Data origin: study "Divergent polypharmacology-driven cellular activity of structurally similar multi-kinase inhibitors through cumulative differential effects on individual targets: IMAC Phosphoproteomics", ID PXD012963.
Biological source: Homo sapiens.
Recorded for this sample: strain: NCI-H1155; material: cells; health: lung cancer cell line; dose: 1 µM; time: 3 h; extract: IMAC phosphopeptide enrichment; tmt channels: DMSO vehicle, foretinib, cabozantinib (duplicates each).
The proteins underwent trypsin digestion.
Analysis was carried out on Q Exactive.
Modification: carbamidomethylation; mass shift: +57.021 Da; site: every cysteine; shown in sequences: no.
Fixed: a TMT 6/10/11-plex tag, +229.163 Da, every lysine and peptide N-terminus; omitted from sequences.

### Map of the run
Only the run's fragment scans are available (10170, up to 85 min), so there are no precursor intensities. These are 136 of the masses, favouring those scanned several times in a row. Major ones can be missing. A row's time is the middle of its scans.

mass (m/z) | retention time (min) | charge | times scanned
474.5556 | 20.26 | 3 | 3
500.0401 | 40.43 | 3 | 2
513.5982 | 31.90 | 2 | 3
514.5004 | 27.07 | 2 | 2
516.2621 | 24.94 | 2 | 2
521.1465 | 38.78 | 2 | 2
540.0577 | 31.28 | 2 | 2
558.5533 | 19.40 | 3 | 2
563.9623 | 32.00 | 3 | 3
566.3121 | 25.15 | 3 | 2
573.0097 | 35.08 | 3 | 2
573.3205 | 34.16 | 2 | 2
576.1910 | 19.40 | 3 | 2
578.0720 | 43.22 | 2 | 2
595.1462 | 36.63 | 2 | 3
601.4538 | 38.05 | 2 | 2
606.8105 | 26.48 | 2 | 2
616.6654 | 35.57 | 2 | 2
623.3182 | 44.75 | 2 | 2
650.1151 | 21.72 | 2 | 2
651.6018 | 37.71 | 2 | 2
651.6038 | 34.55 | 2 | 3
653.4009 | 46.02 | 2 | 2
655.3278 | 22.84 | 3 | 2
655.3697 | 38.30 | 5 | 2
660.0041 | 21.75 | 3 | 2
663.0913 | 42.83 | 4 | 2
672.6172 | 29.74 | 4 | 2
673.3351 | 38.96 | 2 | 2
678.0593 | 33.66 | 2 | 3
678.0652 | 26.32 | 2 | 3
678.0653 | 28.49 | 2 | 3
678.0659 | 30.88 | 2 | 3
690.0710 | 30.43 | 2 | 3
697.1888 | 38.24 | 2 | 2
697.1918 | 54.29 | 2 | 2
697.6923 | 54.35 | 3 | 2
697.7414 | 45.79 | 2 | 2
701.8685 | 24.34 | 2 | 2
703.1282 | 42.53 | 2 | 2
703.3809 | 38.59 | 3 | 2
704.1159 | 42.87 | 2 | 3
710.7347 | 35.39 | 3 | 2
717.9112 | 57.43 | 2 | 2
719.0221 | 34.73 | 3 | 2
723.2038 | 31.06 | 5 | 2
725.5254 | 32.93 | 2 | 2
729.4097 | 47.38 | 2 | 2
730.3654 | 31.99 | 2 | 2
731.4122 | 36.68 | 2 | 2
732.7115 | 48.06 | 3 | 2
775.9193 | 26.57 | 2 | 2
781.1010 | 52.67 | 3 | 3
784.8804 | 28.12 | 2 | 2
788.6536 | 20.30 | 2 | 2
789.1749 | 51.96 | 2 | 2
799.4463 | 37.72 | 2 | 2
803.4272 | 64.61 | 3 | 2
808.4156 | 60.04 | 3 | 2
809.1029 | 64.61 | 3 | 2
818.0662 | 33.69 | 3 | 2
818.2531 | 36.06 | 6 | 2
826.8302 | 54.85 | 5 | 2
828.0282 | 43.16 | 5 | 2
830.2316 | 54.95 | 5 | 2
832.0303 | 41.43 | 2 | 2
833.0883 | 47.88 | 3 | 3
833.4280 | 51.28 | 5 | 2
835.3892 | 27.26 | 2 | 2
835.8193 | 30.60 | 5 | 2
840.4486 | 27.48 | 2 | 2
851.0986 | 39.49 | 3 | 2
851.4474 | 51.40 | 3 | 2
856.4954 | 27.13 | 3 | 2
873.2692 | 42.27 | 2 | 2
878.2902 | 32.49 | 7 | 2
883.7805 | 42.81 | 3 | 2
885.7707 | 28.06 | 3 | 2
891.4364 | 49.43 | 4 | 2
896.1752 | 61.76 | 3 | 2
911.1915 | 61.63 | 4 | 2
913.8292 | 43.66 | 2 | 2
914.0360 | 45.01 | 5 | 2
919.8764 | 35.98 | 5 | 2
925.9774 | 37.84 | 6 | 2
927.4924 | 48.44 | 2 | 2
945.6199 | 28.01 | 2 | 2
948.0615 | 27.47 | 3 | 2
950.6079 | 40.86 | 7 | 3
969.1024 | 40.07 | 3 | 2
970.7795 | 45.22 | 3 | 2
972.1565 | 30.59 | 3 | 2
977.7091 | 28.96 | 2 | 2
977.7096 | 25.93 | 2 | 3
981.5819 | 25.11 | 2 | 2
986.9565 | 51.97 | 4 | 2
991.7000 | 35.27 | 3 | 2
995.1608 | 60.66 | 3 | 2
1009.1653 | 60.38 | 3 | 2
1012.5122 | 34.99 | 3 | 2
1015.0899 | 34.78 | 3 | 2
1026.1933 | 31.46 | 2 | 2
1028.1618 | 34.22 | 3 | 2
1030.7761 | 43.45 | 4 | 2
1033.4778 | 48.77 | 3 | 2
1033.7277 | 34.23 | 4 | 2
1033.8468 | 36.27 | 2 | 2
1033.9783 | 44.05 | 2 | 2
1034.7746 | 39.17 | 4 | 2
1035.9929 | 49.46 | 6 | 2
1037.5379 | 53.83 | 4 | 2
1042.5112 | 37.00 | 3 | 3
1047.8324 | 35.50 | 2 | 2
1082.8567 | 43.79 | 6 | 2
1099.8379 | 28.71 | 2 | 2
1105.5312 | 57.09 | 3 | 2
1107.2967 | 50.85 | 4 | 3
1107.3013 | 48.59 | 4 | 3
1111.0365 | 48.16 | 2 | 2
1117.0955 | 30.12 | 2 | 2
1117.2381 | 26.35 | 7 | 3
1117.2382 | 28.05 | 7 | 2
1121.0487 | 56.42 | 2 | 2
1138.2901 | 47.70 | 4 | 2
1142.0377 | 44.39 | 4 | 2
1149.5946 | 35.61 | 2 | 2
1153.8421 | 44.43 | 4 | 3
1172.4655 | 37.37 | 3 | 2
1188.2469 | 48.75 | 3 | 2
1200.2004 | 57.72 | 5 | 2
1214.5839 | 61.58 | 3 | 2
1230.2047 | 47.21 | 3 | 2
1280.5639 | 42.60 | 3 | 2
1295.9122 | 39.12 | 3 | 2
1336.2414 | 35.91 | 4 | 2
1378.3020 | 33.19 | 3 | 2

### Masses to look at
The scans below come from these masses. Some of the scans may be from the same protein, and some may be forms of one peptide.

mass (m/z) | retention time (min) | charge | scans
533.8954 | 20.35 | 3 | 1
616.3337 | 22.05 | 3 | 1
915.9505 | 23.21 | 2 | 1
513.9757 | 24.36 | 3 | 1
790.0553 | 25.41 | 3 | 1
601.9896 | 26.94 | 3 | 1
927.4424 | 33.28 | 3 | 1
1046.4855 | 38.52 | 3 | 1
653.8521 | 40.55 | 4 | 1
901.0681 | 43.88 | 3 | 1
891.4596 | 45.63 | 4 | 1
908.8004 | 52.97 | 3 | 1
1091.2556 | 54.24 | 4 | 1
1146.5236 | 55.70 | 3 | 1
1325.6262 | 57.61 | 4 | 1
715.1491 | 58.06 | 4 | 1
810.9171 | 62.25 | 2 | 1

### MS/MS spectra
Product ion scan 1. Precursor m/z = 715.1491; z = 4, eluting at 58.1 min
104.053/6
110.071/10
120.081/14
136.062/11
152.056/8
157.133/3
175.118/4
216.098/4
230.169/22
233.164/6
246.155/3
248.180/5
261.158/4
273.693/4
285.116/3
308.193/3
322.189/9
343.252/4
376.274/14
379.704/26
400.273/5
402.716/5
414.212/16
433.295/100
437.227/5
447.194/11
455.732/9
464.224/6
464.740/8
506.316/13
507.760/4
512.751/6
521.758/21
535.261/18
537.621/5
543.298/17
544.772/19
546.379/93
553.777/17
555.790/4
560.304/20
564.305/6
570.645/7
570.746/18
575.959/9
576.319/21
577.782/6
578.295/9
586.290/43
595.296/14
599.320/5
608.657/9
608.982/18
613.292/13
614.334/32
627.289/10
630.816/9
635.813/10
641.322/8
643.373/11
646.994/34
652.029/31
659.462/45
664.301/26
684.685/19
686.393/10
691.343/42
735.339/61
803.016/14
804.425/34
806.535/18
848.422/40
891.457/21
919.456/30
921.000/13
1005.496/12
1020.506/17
Annotation:
- y1 +K, 376.274
- y2 +G, 433.295
- y3 +L, 546.379
- y3++, 273.693
- y4 +I, 659.462
- y5 +F, 806.535
- y10++, 803.016
- b1 +L, 343.252
- b2 +Y, 506.316
- b3 +H, 643.373
- b3++, 322.189
- b4++ +D, 379.704
- b7++ +S(+79.97)TN, 570.746
- b8++ +I, 627.289
- b10+++ +DK, 575.959
- b11+++ +V, 608.982
- b12+++ +N, 646.994
- b13+++ +L, 684.685
- b5-H3PO4++, 414.212
- b6-H3PO4++, 464.740
- b7-H3PO4++, 521.758
- b8-H3PO4++, 578.295
- b9-H3PO4++, 635.813
- b12-H3PO4++, 921.000
- internal TN, 216.098
- internal LF-CO, 233.164
- internal LF, 261.158
- immonium H, 110.071
- immonium F, 120.081
- intact tag, 230.169
Peptide call: LYHDS(+79.97)TNIDKVNLFILGK, probability 0.95; LYHDST(+79.97)NIDKVNLFILGK, probability 0.05
The fragments leave the site open.
Protein: Rho GTPase-activating protein 5 (ARHGAP5, Q13017)

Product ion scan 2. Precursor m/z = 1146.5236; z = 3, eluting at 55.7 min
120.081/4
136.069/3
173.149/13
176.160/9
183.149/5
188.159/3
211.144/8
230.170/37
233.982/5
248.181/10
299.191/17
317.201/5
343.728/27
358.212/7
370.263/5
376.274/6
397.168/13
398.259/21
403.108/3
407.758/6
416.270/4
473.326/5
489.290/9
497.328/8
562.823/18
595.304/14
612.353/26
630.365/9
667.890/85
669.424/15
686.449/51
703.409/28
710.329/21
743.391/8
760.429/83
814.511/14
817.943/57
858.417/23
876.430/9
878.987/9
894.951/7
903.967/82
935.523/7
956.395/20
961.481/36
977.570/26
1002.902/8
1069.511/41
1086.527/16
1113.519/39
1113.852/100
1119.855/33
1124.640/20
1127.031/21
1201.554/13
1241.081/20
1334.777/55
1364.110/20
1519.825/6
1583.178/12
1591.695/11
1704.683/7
Annotation:
- y4, 686.449
- y4++, 343.728
- y5 +Q, 814.511
- y5++, 407.758
- y6 +Y, 977.570
- y6++, 489.290
- y7 +F, 1124.640
- y7++, 562.823
- y9 +PL, 1334.777
- y9++, 667.890
- y10++ +A, 703.409
- y11++ +N, 760.429
- y12++ +D, 817.943
- y14++ +GD, 903.967
- y15++ +D, 961.481
- y17++ +TD, 1069.511
- y18++ +D, 1127.031
- y20++ +LD, 1241.081
- y22++ +MD, 1364.110
- b1 +S(+79.97), 397.168
- b3 +VV, 595.304
- b4 +D, 710.329
- b6 +MD, 956.395
- y4-NH3, 669.424
- b2-H3PO4, 398.259
- b3-H3PO4, 497.328
- b4-H3PO4, 612.353
- b5-H3PO4, 743.391
- b6-H3PO4, 858.417
- b8-H3PO4, 1086.527
- b9-H3PO4, 1201.554
- internal PL-CO, 183.149
- internal PL, 211.144
- internal PLF, 358.212
- internal DDGD, 403.108
- immonium F, 120.081
- intact tag, 230.170
Peptide call: S(+79.97)VVDMDLDDTDDGDDNAPLFYQPGKR as its M+1 isotope, probability 0.99
Protein: E3 ubiquitin-protein ligase UBR5 (UBR5, O95071)

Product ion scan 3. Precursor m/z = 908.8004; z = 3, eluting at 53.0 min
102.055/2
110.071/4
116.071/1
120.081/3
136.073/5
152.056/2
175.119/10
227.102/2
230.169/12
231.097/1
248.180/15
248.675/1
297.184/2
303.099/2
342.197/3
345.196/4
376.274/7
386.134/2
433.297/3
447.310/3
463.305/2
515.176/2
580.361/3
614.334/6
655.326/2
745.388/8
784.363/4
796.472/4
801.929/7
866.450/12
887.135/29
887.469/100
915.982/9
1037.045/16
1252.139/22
Annotation:
- y1 +R, 175.119
- b1 +D, 345.196
- b3 +YF, 655.326
- b4 +E, 784.363
- b8++, 745.388
- b9++ +I, 801.929
- b10++ +E, 866.450
- b11++ +V, 915.982
- b13++ +IE, 1037.045
- prec-CH4SO+++, 887.135
- immonium E, 102.055
- immonium F, 120.081
- immonium Y, 136.073
- intact tag, 230.169
- prec-CH4SO+++ isotope, 887.469
Peptide call: DYFEQYGKIEVIEIM(+15.99)TDR as its M+1 isotope, probability 0.99
Protein: Heterogeneous nuclear ribonucleoprotein A1 (HNRNPA1, P09651) (or a close relative)

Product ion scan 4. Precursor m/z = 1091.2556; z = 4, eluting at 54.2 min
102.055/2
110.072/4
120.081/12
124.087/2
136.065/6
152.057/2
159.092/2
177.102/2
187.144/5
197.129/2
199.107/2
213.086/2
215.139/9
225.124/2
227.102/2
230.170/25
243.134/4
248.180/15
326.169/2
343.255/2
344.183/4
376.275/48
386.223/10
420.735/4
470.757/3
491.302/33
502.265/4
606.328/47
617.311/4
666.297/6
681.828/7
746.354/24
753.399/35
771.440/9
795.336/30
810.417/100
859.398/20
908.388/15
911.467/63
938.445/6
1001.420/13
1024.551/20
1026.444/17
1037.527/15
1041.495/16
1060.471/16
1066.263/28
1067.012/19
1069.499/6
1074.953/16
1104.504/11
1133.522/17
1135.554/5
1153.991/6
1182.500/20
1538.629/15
Annotation:
- y1 +K, 376.275
- y2 +D, 491.302
- y3 +D, 606.328
- y4 +F, 753.399
- y5 +G, 810.417
- y6 +T, 911.467
- y7 +L, 1024.551
- b4, 771.440
- b4++, 386.223
- b5 +S(+79.97), 938.445
- b8++ +YTE, 666.297
- b10++ +EE, 795.336
- b12++ +PE, 908.388
- b13++ +W, 1001.420
- b14++ +F, 1074.953
- b16++ +SA, 1153.991
- b17++ +G, 1182.500
- b5-H3PO4++, 420.735
- b6-H3PO4++, 502.265
- b8-H3PO4++, 617.311
- b9-H3PO4++, 681.828
- b10-H3PO4++, 746.354
- b12-H3PO4++, 859.398
- b15-H3PO4++, 1069.499
- b17-H3PO4++, 1133.522
- prec-H3PO4++++, 1066.263
- internal TI-CO, 187.144
- internal TI-H2O, 197.129
- internal PT, 199.107
- internal TI, 215.139
- internal IE-H2O, 225.124
- internal EP, 227.102
- internal IE, 243.134
- internal ETI-H2O, 326.169
- internal ETI, 344.183
- immonium E, 102.055
- immonium F, 120.081
- immonium W, 159.092
- intact tag, 230.170
Peptide call: RRNDS(+79.97)YTEEEPEWFSAGPTSQSETIELTGFDDK as its M+2 isotope, probability 0.95
Protein: Eukaryotic translation initiation factor 4E transporter (EIF4ENIF1, Q9NRA8)

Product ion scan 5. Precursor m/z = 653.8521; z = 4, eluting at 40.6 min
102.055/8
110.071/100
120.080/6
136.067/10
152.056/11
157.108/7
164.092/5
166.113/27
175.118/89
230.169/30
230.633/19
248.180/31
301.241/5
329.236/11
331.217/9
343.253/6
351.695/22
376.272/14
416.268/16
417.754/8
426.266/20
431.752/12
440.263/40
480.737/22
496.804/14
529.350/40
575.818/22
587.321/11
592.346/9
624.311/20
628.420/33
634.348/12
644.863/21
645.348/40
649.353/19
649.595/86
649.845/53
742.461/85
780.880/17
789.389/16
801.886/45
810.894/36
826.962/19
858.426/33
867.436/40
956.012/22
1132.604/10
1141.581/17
Annotation:
- y1 +R, 175.118
- y2 +R, 331.217
- y2++, 166.113
- y3++ +E, 230.633
- y5++ +LE, 351.695
- y7++ +EE, 480.737
- y12++, 810.894
- y13++ +L, 867.436
- y14+++ +H, 624.311
- b1 +V, 329.236
- b2 +S, 416.268
- b3 +I, 529.350
- b4 +V, 628.420
- b5 +N, 742.461
- b6++ +H, 440.263
- b7++ +L, 496.804
- b12++, 826.962
- b14++ +EE, 956.012
- b17++ +LEE, 1141.581
- y1-H2O, 157.108
- y12-H2O++, 801.886
- y13-H2O++, 858.426
- b6-NH3++, 431.752
- a1, 301.241
- prec-H2O++++, 649.353
- prec-NH3++++, 649.595
- immonium E, 102.055
- immonium H, 110.071
- immonium F, 120.080
- intact tag, 230.169
- prec-NH3++++ isotope, 649.845
Peptide call: VSIVNHLEFLRDEELEERR, probability 0.99
Protein: E3 ubiquitin-protein ligase HUWE1 (HUWE1, Q7Z6Z7)

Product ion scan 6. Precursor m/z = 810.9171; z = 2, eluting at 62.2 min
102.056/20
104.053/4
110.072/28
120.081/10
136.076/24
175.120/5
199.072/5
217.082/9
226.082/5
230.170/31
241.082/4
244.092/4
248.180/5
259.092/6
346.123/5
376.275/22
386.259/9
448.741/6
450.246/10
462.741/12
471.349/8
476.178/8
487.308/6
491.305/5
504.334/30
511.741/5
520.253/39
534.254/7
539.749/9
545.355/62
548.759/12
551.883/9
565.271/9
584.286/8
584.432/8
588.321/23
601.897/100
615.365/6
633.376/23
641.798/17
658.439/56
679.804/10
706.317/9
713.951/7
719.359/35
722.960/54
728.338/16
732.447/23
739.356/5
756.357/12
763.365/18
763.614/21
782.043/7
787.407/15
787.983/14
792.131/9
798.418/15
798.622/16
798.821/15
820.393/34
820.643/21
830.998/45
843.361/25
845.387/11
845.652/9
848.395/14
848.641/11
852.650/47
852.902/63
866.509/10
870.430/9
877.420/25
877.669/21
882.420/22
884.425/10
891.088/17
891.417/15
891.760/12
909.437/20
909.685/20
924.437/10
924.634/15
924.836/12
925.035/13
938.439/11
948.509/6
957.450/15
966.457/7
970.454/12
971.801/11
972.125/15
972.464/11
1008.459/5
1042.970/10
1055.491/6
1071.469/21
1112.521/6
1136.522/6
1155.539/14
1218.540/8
Annotation: none
Peptide call: not identified

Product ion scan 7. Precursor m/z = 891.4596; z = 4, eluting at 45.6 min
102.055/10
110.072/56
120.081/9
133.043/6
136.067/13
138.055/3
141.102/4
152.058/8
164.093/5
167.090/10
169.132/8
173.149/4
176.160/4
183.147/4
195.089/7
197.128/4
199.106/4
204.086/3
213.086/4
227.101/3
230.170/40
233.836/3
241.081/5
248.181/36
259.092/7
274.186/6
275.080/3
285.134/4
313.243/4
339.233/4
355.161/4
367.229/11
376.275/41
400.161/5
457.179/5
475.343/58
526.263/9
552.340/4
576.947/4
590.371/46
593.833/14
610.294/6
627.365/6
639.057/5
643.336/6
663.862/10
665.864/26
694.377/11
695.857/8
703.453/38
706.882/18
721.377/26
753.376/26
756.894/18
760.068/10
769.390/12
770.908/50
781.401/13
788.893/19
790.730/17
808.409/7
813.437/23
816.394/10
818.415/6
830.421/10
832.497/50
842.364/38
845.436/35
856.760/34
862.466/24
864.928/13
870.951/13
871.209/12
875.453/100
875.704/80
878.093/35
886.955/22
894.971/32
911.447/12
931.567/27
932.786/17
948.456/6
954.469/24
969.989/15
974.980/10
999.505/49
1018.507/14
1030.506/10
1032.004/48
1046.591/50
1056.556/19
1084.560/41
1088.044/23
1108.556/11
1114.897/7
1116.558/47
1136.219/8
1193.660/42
Annotation:
- y1 +K, 376.275
- y2 +V, 475.343
- y3 +D, 590.371
- y4 +I, 703.453
- y5 +E, 832.497
- y6 +V, 931.567
- y7 +D, 1046.591
- y8 +F, 1193.660
- y9++ +H, 665.864
- y10++ +G, 694.377
- b1 +H, 367.229
- b3 +FE, 643.336
- b7++, 695.857
- b8++ +D, 753.376
- b9++ +A, 788.893
- b9+++, 526.263
- b10++ +I, 845.436
- b11++ +V, 894.971
- b12++ +C, 974.980
- b13++ +N, 1032.004
- b16+++ +IGH, 790.730
- b18+++ +FD, 878.093
- b15-NH3++, 1108.556
- a1, 339.233
- prec-H2O++++, 886.955
- internal GH, 195.089
- internal CN, 275.080
- internal HF, 285.134
- internal HFD, 400.161
- internal GHFD, 457.179
- immonium E, 102.055
- immonium H, 110.072
- immonium F, 120.081
- immonium C(cam), 133.043
- intact tag, 230.170
Peptide call: HFEQM(+15.99)KDDAIVCNIGHFDVEIDVK, probability 0.99
Protein: Adenosylhomocysteinase (AHCY, P23526)

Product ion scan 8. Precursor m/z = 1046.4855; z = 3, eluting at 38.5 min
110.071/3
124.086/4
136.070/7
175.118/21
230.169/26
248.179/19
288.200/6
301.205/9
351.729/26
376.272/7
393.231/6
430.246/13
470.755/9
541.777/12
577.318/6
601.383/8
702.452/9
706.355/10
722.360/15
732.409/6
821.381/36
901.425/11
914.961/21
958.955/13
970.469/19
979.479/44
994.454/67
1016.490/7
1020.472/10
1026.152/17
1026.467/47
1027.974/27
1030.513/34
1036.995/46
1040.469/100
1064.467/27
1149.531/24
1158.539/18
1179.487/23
Annotation:
- y1 +R, 175.118
- y6, 722.360
- y9++ +GFR, 541.777
- y15++, 914.961
- y16++ +E, 979.479
- y17++ +D, 1036.995
- y19++ +QD, 1158.539
- b1 +A, 301.205
- b2 +E, 430.246
- b3 +F, 577.318
- b4 +E, 706.355
- b5 +D, 821.381
- b7 +QD, 1064.467
- b8 +D, 1179.487
- y16-H2O++, 970.469
- y19-H2O++, 1149.531
- prec-NH3+++, 1040.469
- intact tag, 230.169
Peptide call: AEFEDQDDEARVQYEGFRPGMYVR as its M+1 isotope, probability 0.90
Protein: Ribosome biogenesis protein BMS1 homolog (BMS1, Q14692)

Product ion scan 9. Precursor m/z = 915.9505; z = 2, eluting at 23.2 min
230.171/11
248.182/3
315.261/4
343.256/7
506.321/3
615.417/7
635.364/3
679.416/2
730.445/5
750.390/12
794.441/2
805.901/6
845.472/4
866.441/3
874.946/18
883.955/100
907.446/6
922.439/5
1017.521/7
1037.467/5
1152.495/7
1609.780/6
Annotation:
- y3 +M(+15.99)KR, 679.416
- y4 +D, 794.441
- b1 +I, 343.256
- b2 +Y, 506.321
- b3 +E, 635.364
- b4 +D, 750.390
- b6 +GD, 922.439
- b7 +D, 1037.467
- b8 +D, 1152.495
- y3-CH4SO, 615.417
- y4-CH4SO, 730.445
- y5-CH4SO, 845.472
- y7-CH4SO, 1017.521
- a1, 315.261
- prec-CH4SO++, 883.955
- prec-NH3++, 907.446
- intact tag, 230.171
Peptide call: IYEDGDDDM(+15.99)KR, probability 0.99
Protein: Calcyclin-binding protein (CACYBP, Q9HB71)

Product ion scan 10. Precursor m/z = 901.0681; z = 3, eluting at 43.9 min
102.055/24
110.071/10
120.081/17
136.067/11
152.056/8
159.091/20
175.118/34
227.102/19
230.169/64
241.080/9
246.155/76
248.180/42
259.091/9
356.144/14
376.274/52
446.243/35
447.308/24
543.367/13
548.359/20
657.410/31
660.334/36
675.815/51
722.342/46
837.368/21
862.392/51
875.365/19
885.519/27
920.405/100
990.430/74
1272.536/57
Annotation:
- y1 +R, 175.118
- y2 +A, 246.155
- y6, 722.342
- y7 +D, 837.368
- y11++, 675.815
- y15++, 920.405
- b2 +TD, 446.243
- b4 +VD, 660.334
- b6 +SD, 862.392
- b15++, 990.430
- immonium E, 102.055
- immonium F, 120.081
- immonium W, 159.091
- intact tag, 230.169
Peptide call: TDVDSDSWSEIREDDEAFEAR, probability 0.90
Protein: Ankyrin-2 (ANK2, Q01484)

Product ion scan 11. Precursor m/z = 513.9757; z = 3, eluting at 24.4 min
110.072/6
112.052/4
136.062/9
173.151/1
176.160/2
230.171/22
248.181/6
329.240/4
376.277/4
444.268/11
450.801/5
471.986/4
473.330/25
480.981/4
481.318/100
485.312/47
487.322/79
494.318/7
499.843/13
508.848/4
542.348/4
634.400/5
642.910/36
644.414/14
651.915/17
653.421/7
Annotation:
- y1 +K, 376.277
- y2 +P, 473.330
- b1 +V, 329.240
- b2 +D, 444.268
- b4++ +VK, 450.801
- y3-H3PO4, 542.348
- y5-H3PO4++, 499.843
- b5-H3PO4++, 485.312
- prec-H3PO4+++, 481.318
- intact tag, 230.171
Peptide call: VDVKS(+79.97)PK, probability 0.90
Protein: Neuroblast differentiation-associated protein AHNAK (AHNAK, Q09666)

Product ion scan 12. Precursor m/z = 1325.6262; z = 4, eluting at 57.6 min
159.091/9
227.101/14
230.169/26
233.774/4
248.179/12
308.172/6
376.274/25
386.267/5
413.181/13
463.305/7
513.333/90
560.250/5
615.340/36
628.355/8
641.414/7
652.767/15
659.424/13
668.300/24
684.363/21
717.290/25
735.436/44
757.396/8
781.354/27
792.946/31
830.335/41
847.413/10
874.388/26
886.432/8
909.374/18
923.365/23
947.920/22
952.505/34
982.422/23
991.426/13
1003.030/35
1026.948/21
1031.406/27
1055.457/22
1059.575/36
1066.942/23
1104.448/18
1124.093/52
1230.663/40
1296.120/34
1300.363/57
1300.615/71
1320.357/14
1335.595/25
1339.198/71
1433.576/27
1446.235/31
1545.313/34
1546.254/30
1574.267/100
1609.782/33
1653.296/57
Annotation:
- y1 +K, 376.274
- y2 +H, 513.333
- y3 +D, 628.355
- y4 +E, 757.396
- y5 +E, 886.432
- y8++ +KIL, 735.436
- y9++ +D, 792.946
- y12++ +GFD, 952.505
- y13++ +T, 1003.030
- y14++ +L, 1059.575
- y15++ +E, 1124.093
- y19++, 1339.198
- b1 +R, 386.267
- b3 +ND, 615.340
- b3++, 308.172
- b8++, 652.767
- b9 +E, 1433.576
- b9++, 717.290
- b11++ +PE, 830.335
- b12++ +W, 923.365
- b16++, 1104.448
- b4-H2O, 684.363
- b5-H2O, 847.413
- b9-H3PO4, 1335.595
- b9-H3PO4++, 668.300
- b11-H3PO4++, 781.354
- b12-H3PO4++, 874.388
- b13-H3PO4++, 947.920
- b14-H3PO4++, 991.426
- b14-H2O++, 1031.406
- b15-H3PO4++, 1026.948
- b15-H2O++, 1066.942
- b16-H3PO4++, 1055.457
- prec-H3PO4++++, 1300.615
- internal EP, 227.101
- internal PEW, 413.181
- internal PEWF, 560.250
- immonium W, 159.091
- intact tag, 230.169
Peptide call: RNDSYT(+79.97)EEEPEWFSAGPTSQSETIELTGFDDKILEEDHK as its M+2 isotope, probability 0.50; RNDS(+79.97)YTEEEPEWFSAGPTSQSETIELTGFDDKILEEDHK as its M+2 isotope, probability 0.45
The fragments leave the site open.
Protein: Eukaryotic translation initiation factor 4E transporter (EIF4ENIF1, Q9NRA8)

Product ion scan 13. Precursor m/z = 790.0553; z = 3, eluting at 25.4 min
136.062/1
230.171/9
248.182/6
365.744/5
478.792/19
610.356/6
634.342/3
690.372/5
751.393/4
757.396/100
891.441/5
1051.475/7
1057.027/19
Annotation:
- y4++, 365.744
- y6++ +PE, 478.792
- b3 +FQE, 634.342
- b5 +QE, 891.441
- b6 +C, 1051.475
- y9-H3PO4++, 610.356
- y10-H3PO4++, 690.372
- prec-H3PO4+++, 757.396
- intact tag, 230.171
Peptide call: FQEQECPPS(+79.97)PEPTRK, probability 0.90
Protein: Ras-related protein R-Ras2 (RRAS2, P62070)

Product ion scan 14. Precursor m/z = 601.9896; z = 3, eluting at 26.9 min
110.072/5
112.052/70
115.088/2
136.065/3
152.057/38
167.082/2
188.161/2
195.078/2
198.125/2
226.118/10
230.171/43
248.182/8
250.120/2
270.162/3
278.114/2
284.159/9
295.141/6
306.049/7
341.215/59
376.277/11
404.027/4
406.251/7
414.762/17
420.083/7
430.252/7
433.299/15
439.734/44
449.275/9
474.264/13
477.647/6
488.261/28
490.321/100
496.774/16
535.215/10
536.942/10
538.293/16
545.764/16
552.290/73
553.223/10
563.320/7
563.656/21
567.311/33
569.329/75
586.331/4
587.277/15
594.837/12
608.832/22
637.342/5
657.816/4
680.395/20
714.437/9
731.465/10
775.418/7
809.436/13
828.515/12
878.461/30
Annotation:
- y1 +K, 376.277
- y2 +G, 433.299
- y3 +G, 490.321
- y5 +QL, 731.465
- y6 +P, 828.515
- y6++, 414.762
- b2 +AE, 430.252
- b3 +H, 567.311
- b3++, 284.159
- b4 +L, 680.395
- b5 +E, 809.436
- b9++, 657.816
- y5-NH3, 714.437
- y6-NH3++, 406.251
- y7-H3PO4++, 449.275
- b6-H3PO4, 878.461
- b6-H3PO4++, 439.734
- b7-H3PO4++, 488.261
- b8-H3PO4++, 552.290
- b9-H3PO4++, 608.832
- b10-H3PO4++, 637.342
- prec-H3PO4+++, 569.329
- internal PQ-CO, 198.125
- internal PQ, 226.118
- immonium H, 110.072
- intact tag, 230.171
Peptide call: AEHLES(+79.97)PQLGGK, probability 0.99
Protein: Homeobox protein Hox-C10 (HOXC10, Q9NYD6)

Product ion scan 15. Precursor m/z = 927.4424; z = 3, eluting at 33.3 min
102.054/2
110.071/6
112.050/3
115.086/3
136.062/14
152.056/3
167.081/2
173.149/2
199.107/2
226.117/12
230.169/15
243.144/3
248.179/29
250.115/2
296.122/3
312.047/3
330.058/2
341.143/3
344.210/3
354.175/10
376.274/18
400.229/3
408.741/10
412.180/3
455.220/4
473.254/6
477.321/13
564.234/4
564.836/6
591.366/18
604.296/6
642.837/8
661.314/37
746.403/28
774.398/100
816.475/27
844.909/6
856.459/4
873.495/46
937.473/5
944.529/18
Annotation:
- y1 +K, 376.274
- y2 +T, 477.321
- y3 +N, 591.366
- y5 +PQ, 816.475
- y5++, 408.741
- y6 +G, 873.495
- y7 +A, 944.529
- y10++ +PEN, 642.837
- b1 +N, 344.210
- b2 +E, 473.254
- b3 +M, 604.296
- b4 +G, 661.314
- b5 +I, 774.398
- y5-NH3++, 400.229
- a5, 746.403
- internal PQ, 226.117
- internal PEN, 341.143
- internal PQQ, 354.175
- internal PENA, 412.180
- internal PQQT, 455.220
- immonium E, 102.054
- intact tag, 230.169
Peptide call: NEMGIPQQTTS(+79.97)PENAGPQNTK, probability 0.75; NEMGIPQQTT(+79.97)SPENAGPQNTK, probability 0.10; NEMGIPQQT(+79.97)TSPENAGPQNTK, probability 0.10
The fragments leave the site open.
Protein: Disks large-associated protein 5 (DLGAP5, Q15398)

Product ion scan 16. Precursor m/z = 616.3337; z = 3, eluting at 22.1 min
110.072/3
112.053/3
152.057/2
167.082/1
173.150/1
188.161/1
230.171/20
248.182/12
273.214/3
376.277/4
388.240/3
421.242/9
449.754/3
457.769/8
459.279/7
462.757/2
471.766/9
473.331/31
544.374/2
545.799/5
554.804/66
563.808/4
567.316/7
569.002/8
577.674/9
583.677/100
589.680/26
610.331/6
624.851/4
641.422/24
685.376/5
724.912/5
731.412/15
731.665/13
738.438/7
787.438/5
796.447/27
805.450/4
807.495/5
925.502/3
Annotation:
- y1 +K, 376.277
- y2 +P, 473.331
- y3 +A, 544.374
- y4 +P, 641.422
- b2 +AS, 388.240
- b3 +A, 459.279
- b5 +PE, 685.376
- b6++ +R, 421.242
- b7++ +T, 471.766
- y6-H3PO4, 807.495
- y12-H3PO4++, 724.912
- b7-NH3, 925.502
- b7-H2O++, 462.757
- b9-H3PO4++, 554.804
- a1, 273.214
- prec-H3PO4+++, 583.677
- prec-H2O+++, 610.331
- intact tag, 230.171
Peptide call: ASAPERTPS(+79.97)PAPK, probability 0.98
Protein: Putative methyltransferase NSUN5C (NSUN5P2, Q63ZY6) (or a close relative)

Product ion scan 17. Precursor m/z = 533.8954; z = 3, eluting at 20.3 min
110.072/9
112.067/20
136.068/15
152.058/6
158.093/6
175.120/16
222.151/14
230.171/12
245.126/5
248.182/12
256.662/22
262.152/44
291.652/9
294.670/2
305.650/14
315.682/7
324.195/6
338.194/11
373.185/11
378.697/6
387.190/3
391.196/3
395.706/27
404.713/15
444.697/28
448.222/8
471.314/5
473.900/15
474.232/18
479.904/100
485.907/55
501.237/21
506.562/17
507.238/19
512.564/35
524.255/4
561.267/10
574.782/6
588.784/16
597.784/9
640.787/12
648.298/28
Annotation:
- y1 +R, 175.120
- y2 +S, 262.152
- y3 +E, 391.196
- b2++ +GR, 222.151
- b3++ +S(+79.97), 305.650
- b5++ +YD, 444.697
- y1-NH3, 158.093
- y2-NH3, 245.126
- y3-H2O, 373.185
- y4-CH4SO, 474.232
- y5-CH4SO, 561.267
- y6-CH4SO, 648.298
- b3-H3PO4++, 256.662
- b4-H3PO4++, 338.194
- b5-H3PO4++, 395.706
- prec-H3PO4+++, 501.237
- prec-CH4SO+++, 512.564
- intact tag, 230.171
Peptide call: GRS(+79.97)YDSSM(+15.99)ESR, probability 0.98
Protein: Pre-mRNA-splicing factor CWC22 homolog (CWC22, Q9HCG8)

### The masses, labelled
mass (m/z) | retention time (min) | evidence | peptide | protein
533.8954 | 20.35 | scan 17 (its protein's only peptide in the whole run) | GRS(+79.97)YDSSM(+15.99)ESR | CWC22 (rests on one peptide)
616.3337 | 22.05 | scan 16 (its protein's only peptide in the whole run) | ASAPERTPS(+79.97)PAPK | NSUN5P2 (or a close relative) (rests on one peptide)
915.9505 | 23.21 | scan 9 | IYEDGDDDM(+15.99)KR | CACYBP
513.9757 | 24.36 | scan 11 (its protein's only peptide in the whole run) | VDVKS(+79.97)PK | AHNAK (rests on one peptide)
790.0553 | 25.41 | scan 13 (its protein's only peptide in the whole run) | FQEQECPPS(+79.97)PEPTRK | RRAS2 (rests on one peptide)
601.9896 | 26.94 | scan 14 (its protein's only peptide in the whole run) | AEHLES(+79.97)PQLGGK | HOXC10 (rests on one peptide)
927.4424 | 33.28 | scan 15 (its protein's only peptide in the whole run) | NEMGIPQQTTS(+79.97)PENAGPQNTK (site uncertain) | DLGAP5 (rests on one peptide)
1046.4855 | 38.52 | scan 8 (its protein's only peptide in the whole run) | AEFEDQDDEARVQYEGFRPGMYVR as its M+1 isotope | BMS1 (rests on one peptide)
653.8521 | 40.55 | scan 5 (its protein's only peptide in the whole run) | VSIVNHLEFLRDEELEERR | HUWE1 (rests on one peptide)
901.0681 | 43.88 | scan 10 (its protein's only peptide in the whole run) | TDVDSDSWSEIREDDEAFEAR | ANK2 (rests on one peptide)
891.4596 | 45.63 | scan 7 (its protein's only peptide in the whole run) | HFEQM(+15.99)KDDAIVCNIGHFDVEIDVK | AHCY (rests on one peptide)
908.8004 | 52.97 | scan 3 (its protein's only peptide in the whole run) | DYFEQYGKIEVIEIM(+15.99)TDR as its M+1 isotope | HNRNPA1 (or a close relative) (rests on one peptide)
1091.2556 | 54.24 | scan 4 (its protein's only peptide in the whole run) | RRNDS(+79.97)YTEEEPEWFSAGPTSQSETIELTGFDDK as its M+2 isotope | EIF4ENIF1 (rests on one peptide)
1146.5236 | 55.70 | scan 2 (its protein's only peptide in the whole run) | S(+79.97)VVDMDLDDTDDGDDNAPLFYQPGKR as its M+1 isotope | UBR5 (rests on one peptide)
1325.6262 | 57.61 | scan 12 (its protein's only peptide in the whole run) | RNDSYT(+79.97)EEEPEWFSAGPTSQSETIELTGFDDKILEEDHK as its M+2 isotope (site uncertain) | EIF4ENIF1 (rests on one peptide)
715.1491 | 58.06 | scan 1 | LYHDS(+79.97)TNIDKVNLFILGK (site uncertain) | ARHGAP5
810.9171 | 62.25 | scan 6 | not assigned | -

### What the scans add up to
- Scans 4 and 12: 2 peptides of Eukaryotic translation initiation factor 4E transporter (EIF4ENIF1, Q9NRA8). These scans cover residues 209-248 of its 985 residues.